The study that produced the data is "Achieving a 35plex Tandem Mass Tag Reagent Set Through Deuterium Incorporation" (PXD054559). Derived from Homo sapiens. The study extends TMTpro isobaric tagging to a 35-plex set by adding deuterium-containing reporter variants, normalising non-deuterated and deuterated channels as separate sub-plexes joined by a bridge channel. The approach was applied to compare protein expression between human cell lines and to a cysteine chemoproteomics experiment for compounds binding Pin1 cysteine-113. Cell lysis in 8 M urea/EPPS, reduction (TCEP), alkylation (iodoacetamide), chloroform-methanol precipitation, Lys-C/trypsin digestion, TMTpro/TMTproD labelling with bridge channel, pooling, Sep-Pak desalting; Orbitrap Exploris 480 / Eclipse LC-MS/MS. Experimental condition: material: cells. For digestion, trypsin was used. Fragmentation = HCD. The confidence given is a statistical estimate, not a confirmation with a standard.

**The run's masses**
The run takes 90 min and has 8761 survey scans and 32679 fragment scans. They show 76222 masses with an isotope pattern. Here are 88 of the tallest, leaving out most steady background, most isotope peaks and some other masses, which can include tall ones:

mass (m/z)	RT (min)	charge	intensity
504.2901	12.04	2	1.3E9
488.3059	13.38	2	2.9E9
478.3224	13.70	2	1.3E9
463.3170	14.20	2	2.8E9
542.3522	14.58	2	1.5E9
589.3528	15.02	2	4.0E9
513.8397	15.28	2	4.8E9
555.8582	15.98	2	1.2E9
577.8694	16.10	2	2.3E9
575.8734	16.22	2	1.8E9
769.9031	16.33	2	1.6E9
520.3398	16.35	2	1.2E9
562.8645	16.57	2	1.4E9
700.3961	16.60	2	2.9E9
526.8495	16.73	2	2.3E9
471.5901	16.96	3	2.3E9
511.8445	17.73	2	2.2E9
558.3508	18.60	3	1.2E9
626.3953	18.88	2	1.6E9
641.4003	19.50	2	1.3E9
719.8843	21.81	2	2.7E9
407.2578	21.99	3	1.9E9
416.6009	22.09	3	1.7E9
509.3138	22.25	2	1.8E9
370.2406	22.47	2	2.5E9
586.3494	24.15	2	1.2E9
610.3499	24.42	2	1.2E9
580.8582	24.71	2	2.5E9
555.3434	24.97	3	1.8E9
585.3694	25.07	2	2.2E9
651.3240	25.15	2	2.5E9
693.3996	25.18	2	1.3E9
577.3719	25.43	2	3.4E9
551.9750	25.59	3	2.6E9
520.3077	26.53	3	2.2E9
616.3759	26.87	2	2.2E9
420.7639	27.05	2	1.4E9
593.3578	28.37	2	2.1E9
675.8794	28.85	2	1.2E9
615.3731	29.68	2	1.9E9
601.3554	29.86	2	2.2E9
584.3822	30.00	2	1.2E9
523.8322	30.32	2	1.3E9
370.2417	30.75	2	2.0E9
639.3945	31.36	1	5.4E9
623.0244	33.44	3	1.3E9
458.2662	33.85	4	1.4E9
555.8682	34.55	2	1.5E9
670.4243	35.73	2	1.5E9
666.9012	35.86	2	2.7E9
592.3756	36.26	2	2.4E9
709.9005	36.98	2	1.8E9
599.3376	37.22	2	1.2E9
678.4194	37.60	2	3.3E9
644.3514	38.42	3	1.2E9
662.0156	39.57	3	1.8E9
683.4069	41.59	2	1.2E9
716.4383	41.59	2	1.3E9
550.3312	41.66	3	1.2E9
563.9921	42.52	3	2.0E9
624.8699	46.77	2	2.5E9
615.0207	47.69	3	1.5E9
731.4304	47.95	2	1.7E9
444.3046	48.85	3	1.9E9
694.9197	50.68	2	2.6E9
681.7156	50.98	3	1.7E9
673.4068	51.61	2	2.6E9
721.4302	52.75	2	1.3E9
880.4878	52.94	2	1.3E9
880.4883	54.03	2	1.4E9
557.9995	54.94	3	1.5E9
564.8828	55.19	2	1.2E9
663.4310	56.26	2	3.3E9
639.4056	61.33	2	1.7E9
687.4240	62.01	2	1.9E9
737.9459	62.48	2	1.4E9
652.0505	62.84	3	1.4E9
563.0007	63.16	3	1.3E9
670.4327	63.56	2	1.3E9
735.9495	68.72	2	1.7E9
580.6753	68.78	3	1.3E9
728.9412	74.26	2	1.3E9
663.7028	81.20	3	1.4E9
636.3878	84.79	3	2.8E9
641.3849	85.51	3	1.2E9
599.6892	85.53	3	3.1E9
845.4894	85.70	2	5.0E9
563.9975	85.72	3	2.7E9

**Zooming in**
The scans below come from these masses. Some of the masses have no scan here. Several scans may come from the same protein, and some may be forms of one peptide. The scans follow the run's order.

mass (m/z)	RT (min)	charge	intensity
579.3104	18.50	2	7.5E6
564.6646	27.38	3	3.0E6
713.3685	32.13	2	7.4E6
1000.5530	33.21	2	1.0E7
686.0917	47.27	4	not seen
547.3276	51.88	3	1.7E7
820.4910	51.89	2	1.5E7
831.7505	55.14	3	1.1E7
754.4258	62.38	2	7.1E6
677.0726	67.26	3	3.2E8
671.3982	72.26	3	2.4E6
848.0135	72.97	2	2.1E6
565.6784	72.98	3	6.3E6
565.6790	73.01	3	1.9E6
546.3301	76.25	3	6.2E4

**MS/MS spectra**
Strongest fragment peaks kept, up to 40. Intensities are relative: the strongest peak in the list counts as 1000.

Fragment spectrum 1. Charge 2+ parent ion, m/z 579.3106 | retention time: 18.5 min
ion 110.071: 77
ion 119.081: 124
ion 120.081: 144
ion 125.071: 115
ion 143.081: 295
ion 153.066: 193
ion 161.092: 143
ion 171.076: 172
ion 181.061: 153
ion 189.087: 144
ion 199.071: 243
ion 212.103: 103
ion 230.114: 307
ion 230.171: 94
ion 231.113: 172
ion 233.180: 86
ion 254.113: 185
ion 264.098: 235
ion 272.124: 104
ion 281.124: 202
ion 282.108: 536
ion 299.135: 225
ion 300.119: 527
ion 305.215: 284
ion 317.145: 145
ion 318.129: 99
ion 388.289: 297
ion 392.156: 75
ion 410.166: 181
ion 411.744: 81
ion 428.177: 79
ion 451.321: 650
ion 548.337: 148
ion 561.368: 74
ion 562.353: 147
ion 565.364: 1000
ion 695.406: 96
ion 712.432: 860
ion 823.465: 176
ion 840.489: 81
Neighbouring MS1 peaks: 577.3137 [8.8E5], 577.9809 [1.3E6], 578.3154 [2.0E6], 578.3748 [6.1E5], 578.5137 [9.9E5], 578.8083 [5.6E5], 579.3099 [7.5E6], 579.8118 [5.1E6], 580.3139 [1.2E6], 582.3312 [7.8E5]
Interpreted peaks:
- 451.32: y1 +K(tmtpro)
- 565.36: y2 +N
- 712.43: y3 +F
- 840.49: y4 +Q
- 318.13: b3 +(ac)-SST
- 548.34: y2-NH3
- 695.41: y3-NH3
- 823.47: y4-NH3
- 199.07: b2-H2O
- 300.12: b3-H2O
- 428.18: b4-H2O
- 189.09: a2
- 212.10: int(TQ-H2O)
- 230.11: int(TQ)
- 299.14: int(STQ-H2O)
- 317.15: int(STQ)
- 120.08: imm. F
- 305.22: whole tag
Likeliest peptide: (ac)-SSTQFNK(tmtpro), confident, 99%
From: Calponin-2 (CNN2, Q99439)

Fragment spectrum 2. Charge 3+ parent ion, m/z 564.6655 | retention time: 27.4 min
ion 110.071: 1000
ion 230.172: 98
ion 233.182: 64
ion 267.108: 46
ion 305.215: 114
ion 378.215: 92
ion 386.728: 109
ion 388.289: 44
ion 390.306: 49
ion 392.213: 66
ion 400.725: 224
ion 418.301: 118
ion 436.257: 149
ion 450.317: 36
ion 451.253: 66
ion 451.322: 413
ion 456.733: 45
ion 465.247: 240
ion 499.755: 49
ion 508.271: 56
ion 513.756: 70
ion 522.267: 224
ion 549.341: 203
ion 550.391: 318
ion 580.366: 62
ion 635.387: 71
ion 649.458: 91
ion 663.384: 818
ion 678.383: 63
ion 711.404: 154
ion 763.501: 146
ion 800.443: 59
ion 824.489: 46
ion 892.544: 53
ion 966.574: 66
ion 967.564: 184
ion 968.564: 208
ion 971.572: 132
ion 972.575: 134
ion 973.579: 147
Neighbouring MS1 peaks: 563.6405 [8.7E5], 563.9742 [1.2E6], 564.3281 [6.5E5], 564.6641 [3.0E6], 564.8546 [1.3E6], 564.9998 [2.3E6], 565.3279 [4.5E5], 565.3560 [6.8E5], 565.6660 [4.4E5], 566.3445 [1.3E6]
Interpreted peaks:
- 451.32: y1 +K(tmtpro)
- 550.39: y2 +V
- 649.46: y3 +V
- 763.50: y4 +N
- 892.54: y5 +E
- 436.26: b1 +(tmtpro)-M
- 549.34: b2 +L
- 663.38: b3 +N
- 800.44: b4 +H
- 400.73: b4^2
- 465.25: b5^2 +E
- 522.27: b6^2 +N
- 392.21: b4-NH3^2
- 456.73: b5-NH3^2
- 513.76: b6-NH3^2
- 635.39: a3
- 267.11: int(HE)
- 110.07: imm. H
- 305.22: whole tag
Likeliest peptide: (tmtpro)-MLNHENVVK(tmtpro), confident, 99%
From: Serine/threonine-protein kinase Chk1 (CHEK1, O14757)

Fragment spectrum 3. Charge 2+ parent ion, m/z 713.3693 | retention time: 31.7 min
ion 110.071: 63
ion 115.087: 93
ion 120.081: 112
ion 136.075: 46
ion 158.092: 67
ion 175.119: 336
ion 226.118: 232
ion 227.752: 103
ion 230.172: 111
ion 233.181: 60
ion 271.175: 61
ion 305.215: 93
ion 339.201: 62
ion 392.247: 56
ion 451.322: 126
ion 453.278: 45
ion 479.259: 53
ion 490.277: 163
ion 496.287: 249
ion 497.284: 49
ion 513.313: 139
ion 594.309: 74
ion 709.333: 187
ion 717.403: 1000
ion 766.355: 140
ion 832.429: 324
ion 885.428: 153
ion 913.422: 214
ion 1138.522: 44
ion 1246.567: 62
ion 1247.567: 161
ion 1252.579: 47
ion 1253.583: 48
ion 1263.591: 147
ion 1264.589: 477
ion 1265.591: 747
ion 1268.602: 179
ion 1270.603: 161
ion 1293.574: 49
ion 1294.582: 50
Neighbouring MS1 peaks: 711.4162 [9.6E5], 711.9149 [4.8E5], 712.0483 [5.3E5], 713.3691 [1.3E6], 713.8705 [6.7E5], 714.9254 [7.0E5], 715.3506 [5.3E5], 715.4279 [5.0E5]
Interpreted peaks:
- 175.12: y1 +R
- 513.31: y4 +PQI
- 717.40: y6 +GF
- 832.43: y7 +D
- 392.25: b1 +(tmtpro)-S
- 594.31: b3 +SD
- 709.33: b4 +D
- 766.36: b5 +G
- 913.42: b6 +F
- 1138.52: b8 +PQ
- 158.09: y1-NH3
- 271.18: y2-NH3
- 496.29: y4-NH3
- 885.43: a6
- 226.12: int(PQ)
- 339.20: int(PQI)
- 120.08: imm. F
- 305.22: whole tag
Likeliest peptide: (tmtpro)-SSDDGFPQIR, confident, 99%
From: Sialate O-acetylesterase (SIAE, Q9HAT2)

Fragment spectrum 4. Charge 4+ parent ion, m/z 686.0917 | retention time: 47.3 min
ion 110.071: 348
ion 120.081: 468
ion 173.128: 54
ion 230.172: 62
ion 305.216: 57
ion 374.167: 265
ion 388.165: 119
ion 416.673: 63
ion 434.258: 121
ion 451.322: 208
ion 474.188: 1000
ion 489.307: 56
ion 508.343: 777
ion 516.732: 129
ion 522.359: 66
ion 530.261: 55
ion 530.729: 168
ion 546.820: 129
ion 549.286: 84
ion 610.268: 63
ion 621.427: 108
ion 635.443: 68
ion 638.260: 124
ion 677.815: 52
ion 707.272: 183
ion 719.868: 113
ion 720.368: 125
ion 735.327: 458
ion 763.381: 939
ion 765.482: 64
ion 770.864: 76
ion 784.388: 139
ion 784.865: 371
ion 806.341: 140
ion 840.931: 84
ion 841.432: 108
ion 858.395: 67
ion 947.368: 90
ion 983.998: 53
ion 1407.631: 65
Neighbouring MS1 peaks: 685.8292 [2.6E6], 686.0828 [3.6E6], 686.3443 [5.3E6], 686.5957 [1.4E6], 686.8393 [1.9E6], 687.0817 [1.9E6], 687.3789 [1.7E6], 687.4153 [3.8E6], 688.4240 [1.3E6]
Interpreted peaks:
- 451.32: y1 +K(tmtpro)
- 508.34: y2 +G
- 621.43: y3 +L
- 765.48: y5 +GS
- 434.26: b1 +(tmtpro)-E
- 549.29: b2 +D
- 763.38: b4 +VD
- 677.82: b10^2
- 735.33: b11^2 +D
- 784.87: b12^2 +V
- 858.40: b13^2 +F
- 110.07: imm. H
- 120.08: imm. F
- 305.22: whole tag
Likeliest peptide: (tmtpro)-EDVDPHNGADDVFSSSGSLGK(tmtpro), confident, 99%
From: MRG/MORF4L-binding protein (MRGBP, Q9NV56)

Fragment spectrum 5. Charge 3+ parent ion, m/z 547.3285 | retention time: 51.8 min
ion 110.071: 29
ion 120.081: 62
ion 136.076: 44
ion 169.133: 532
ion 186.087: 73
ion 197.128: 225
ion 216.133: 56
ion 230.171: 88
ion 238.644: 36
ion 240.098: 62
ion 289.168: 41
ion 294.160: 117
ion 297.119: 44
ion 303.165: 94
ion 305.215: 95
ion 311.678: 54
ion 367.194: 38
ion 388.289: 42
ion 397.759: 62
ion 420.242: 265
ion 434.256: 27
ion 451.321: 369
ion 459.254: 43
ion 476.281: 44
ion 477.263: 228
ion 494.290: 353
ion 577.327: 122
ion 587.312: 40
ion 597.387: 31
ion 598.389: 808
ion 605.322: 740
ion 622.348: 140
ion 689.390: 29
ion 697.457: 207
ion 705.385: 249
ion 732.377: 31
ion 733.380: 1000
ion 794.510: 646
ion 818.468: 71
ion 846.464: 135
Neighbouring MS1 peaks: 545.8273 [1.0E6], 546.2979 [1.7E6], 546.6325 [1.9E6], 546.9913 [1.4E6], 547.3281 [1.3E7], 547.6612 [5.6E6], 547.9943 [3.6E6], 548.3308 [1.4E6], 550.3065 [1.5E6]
Interpreted peaks:
- 451.32: y1 +K(tmtpro)
- 598.39: y2 +F
- 697.46: y3 +V
- 794.51: y4 +P
- 397.76: y4^2
- 420.24: b1 +(tmtpro)-D
- 477.26: b2 +G
- 605.32: b3 +Q
- 733.38: b4 +Q
- 846.46: b5 +I
- 459.25: b2-H2O
- 587.31: b3-H2O
- 577.33: a3
- 705.39: a4
- 818.47: a5
- 169.13: int(PV-CO)
- 186.09: int(GQ)
- 197.13: int(PV)
- 120.08: imm. F
- 305.22: whole tag
Likeliest peptide: (tmtpro)-DGQQIPVFK(tmtpro), confident, 99%
From: Cytochrome c oxidase assembly factor 1 homolog (COA1, Q9GZY4)

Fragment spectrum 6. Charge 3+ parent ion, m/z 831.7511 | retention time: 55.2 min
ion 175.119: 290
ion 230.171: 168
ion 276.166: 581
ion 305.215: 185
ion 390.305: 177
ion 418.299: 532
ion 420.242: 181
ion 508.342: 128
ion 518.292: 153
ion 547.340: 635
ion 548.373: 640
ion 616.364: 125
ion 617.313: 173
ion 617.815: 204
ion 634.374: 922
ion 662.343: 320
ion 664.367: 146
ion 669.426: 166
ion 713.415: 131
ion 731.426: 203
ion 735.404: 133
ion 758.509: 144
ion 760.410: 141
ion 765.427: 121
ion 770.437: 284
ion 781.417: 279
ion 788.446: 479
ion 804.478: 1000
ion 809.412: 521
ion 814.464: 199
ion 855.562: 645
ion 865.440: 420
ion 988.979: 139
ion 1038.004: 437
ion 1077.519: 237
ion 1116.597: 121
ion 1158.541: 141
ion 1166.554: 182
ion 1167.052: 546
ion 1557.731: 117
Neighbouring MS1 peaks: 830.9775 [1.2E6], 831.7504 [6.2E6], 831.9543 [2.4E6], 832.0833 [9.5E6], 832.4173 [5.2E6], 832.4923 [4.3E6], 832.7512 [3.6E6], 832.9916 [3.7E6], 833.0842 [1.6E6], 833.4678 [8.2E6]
Interpreted peaks:
- 175.12: y1 +R
- 276.17: y2 +T
- 518.29: y4 +LE
- 865.44: y7 +AFE
- 1077.52: y9 +PD
- 617.31: y10^2 +R
- 420.24: b1 +(tmtpro)-D
- 664.37: b3 +ML
- 735.40: b4 +A
- 305.22: whole tag
- 617.82: y10^2+i
Likeliest peptide: (tmtpro)-DMLAANPQDRPDAFELETR, confident, 99%
From: Serine/threonine-protein kinase 35 (STK35, Q8TDR2)
Further peaks fit a co-eluting peptide: (tmtpro)-ENNFPPLPK(tmtpro), charge 2, m/z 832.49; its peaks: y2 548.37, b3 662.34, y4 758.51, b4 809.41, y5 855.56, b7 1116.60

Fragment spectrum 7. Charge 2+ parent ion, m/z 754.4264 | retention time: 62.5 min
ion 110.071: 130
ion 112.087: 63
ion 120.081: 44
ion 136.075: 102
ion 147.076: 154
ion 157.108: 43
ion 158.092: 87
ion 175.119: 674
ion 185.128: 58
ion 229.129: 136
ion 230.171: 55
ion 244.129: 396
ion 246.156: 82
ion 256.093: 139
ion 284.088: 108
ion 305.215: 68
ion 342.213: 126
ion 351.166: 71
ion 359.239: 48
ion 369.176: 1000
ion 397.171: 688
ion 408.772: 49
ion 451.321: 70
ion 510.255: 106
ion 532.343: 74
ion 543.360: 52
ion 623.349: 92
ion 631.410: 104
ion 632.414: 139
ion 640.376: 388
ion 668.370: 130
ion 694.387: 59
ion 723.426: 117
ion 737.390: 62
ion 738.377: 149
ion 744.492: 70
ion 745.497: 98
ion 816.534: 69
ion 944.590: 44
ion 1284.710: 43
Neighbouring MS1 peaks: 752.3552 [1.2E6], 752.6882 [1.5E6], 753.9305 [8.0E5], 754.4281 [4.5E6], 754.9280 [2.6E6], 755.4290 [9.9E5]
Interpreted peaks:
- 147.08: y1 +Q
- 244.13: y2 +P
- 532.34: b2 +(tmtpro)-NL
- 631.41: b3 +V
- 744.49: b4 +L
- 136.08: imm. Y
- 305.22: whole tag
Likeliest peptide: (tmtpro)-NLVLAAGAYSPQ, fairly confident, 90%
From: Transcription initiation factor TFIID subunit 5 (TAF5, Q15542)

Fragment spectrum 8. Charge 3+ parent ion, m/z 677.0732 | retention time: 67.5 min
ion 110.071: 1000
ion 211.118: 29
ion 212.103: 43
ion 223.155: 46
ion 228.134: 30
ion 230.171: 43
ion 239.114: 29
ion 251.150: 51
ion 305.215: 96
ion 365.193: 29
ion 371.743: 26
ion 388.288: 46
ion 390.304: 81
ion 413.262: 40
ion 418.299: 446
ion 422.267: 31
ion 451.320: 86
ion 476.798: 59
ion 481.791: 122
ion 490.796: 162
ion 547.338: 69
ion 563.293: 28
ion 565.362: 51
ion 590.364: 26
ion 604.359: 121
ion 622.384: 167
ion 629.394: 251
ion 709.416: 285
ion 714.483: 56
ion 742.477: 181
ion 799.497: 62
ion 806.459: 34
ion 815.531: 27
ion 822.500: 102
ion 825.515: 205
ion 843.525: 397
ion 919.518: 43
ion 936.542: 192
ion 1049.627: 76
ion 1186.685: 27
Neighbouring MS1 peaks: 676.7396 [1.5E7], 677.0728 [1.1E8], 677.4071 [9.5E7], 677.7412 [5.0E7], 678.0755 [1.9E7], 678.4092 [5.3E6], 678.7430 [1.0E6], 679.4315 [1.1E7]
Interpreted peaks:
- 451.32: y1 +K(tmtpro)
- 565.36: y2 +N
- 622.38: y3 +G
- 709.42: y4 +S
- 822.50: y5 +L
- 936.54: y6 +N
- 1049.63: y7 +L
- 1186.69: y8 +H
- 806.46: y12^2
- 418.30: b1 +(tmtpro)-L
- 629.39: b3 +PN
- 742.48: b4 +L
- 843.53: b5 +T
- 490.80: b6^2 +H
- 547.34: b7^2 +L
- 604.36: b8^2 +N
- 919.52: y6-NH3
- 825.52: b5-H2O
- 481.79: b6-H2O^2
- 390.30: a1
- 714.48: a4
- 815.53: a5
- 211.12: int(TH-CO)
- 212.10: int(PN)
- 223.16: int(HL-CO)
- 228.13: int(NL)
- 239.11: int(TH)
- 251.15: int(HL)
- 365.19: int(HLN)
- 563.29: int(PNLTH)
- 110.07: imm. H
- 305.22: whole tag
Likeliest peptide: (tmtpro)-LPNLTHLNLSGNK(tmtpro), confident, 99%
From: Acidic leucine-rich nuclear phosphoprotein 32 family member B (ANP32B, Q92688)

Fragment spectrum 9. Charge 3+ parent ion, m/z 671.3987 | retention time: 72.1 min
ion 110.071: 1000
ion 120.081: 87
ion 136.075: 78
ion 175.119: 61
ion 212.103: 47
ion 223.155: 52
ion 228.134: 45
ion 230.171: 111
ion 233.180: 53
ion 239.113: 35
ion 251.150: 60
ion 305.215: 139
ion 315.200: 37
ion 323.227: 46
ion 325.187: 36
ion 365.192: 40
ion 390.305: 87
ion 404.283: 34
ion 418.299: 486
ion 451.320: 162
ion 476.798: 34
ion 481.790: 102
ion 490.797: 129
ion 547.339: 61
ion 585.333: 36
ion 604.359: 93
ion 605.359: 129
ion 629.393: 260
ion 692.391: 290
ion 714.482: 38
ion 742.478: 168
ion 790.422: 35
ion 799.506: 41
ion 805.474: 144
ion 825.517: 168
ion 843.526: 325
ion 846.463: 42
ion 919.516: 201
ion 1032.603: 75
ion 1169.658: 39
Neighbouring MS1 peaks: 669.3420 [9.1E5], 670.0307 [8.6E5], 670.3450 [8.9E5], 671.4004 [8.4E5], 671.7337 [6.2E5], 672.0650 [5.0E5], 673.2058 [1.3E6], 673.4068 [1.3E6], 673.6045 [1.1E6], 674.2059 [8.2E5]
Compared with scan 8, this peptide measures about 17.02 Da lighter. Shared peaks include scan 8's b1, b3, b4, b5, b6^2, b7^2, b8^2 and y1. Moved by the same mass: that scan's y3 to 605.36, y4 to 692.39, y5 to 805.47, y6 to 919.52, y7 to 1032.60.
Interpreted peaks:
- 451.32: y1 +K(tmtpro)
- 605.36: y3 +GN(-nh3)
- 692.39: y4 +S
- 805.47: y5 +L
- 919.52: y6 +N
- 1032.60: y7 +L
- 1169.66: y8 +H
- 585.33: y8^2
- 418.30: b1 +(tmtpro)-L
- 629.39: b3 +PN
- 742.48: b4 +L
- 843.53: b5 +T
- 490.80: b6^2 +H
- 547.34: b7^2 +L
- 604.36: b8^2 +N
- 825.52: b5-H2O
- 481.79: b6-H2O^2
- 390.31: a1
- 714.48: a4
- 212.10: int(PN)
- 223.16: int(HL-CO)
- 228.13: int(NL)
- 239.11: int(TH)
- 251.15: int(HL)
- 325.19: int(PNL)
- 365.19: int(HLN)
- 110.07: imm. H
- 305.22: whole tag
Likeliest peptide: (tmtpro)-LPNLTHLNLSGN(-nh3)K(tmtpro), leaning, 75%
From: Acidic leucine-rich nuclear phosphoprotein 32 family member B (ANP32B, Q92688), if the peptide is right

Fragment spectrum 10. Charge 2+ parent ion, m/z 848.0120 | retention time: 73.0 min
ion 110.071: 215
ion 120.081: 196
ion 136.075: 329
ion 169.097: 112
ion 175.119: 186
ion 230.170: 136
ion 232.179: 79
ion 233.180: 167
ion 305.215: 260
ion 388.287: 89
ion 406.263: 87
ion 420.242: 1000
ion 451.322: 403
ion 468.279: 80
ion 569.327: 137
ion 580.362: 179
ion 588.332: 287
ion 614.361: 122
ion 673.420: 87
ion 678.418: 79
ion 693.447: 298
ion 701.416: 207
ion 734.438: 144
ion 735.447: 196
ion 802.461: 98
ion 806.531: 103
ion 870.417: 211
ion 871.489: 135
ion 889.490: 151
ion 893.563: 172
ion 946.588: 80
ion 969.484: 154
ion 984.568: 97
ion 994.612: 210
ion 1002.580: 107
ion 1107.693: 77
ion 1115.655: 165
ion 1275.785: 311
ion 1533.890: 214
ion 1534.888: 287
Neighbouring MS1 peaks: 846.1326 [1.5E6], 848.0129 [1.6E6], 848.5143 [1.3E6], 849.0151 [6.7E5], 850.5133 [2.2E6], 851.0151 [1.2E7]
Interpreted peaks:
- 451.32: y1 +K(tmtpro)
- 580.36: y2 +E
- 693.45: y3 +L
- 806.53: y4 +I
- 893.56: y5 +S
- 994.61: y6 +T
- 1107.69: y7 +I
- 1275.79: y9 +PA
- 420.24: b1 +(tmtpro)-D
- 588.33: b3 +PA
- 701.42: b4 +I
- 802.46: b5 +T
- 889.49: b6 +S
- 1002.58: b7 +I
- 1115.66: b8 +L
- 871.49: b6-H2O
- 984.57: b7-H2O
- 673.42: a4
- 169.10: int(PA)
- 305.22: whole tag
Likeliest peptide: (tmtpro)-DPAITSILEK(tmtpro), confident, 99%
From: Carboxypeptidase A4 (CPA4, Q9UI42)

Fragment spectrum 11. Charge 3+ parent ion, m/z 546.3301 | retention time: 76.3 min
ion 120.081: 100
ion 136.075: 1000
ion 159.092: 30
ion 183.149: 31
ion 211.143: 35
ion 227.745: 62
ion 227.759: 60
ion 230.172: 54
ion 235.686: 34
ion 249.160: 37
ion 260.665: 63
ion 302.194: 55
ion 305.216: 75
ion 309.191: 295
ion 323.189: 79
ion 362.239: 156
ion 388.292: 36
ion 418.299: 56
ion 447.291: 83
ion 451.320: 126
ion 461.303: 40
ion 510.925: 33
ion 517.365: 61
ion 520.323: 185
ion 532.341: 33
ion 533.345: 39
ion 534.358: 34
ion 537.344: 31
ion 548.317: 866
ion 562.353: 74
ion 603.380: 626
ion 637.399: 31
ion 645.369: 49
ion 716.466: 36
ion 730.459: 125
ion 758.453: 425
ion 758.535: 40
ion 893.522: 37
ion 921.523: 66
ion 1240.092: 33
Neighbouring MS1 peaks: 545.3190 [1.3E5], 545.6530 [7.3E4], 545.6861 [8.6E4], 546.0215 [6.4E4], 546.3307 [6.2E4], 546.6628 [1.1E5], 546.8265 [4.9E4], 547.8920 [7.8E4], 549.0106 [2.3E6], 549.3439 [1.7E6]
Interpreted peaks: none
Likeliest peptide: unknown

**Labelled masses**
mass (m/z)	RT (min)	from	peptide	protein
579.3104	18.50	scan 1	(ac)-SSTQFNK(tmtpro)	CNN2
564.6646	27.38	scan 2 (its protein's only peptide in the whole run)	(tmtpro)-MLNHENVVK(tmtpro)	CHEK1 (rests on one peptide)
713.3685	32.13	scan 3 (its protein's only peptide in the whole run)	(tmtpro)-SSDDGFPQIR	SIAE (rests on one peptide)
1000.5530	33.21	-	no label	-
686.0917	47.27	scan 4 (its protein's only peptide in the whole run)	(tmtpro)-EDVDPHNGADDVFSSSGSLGK(tmtpro)	MRGBP (rests on one peptide)
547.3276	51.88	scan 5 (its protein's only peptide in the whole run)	(tmtpro)-DGQQIPVFK(tmtpro)	COA1 (rests on one peptide)
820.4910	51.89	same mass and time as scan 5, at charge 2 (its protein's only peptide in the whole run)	(tmtpro)-DGQQIPVFK(tmtpro)	COA1 (rests on one peptide)
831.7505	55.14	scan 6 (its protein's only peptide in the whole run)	(tmtpro)-DMLAANPQDRPDAFELETR	STK35 (rests on one peptide)
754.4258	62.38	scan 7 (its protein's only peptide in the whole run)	(tmtpro)-NLVLAAGAYSPQ	TAF5 (rests on one peptide)
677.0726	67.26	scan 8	(tmtpro)-LPNLTHLNLSGNK(tmtpro)	ANP32B
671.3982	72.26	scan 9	(tmtpro)-LPNLTHLNLSGN(-nh3)K(tmtpro) (uncertain)	ANP32B, if the peptide is right
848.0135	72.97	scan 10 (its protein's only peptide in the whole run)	(tmtpro)-DPAITSILEK(tmtpro)	CPA4 (rests on one peptide)
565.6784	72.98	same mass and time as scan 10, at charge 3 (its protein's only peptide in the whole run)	(tmtpro)-DPAITSILEK(tmtpro)	CPA4 (rests on one peptide)
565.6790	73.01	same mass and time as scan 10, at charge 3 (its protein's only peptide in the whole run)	(tmtpro)-DPAITSILEK(tmtpro)	CPA4 (rests on one peptide)
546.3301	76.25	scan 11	no label	-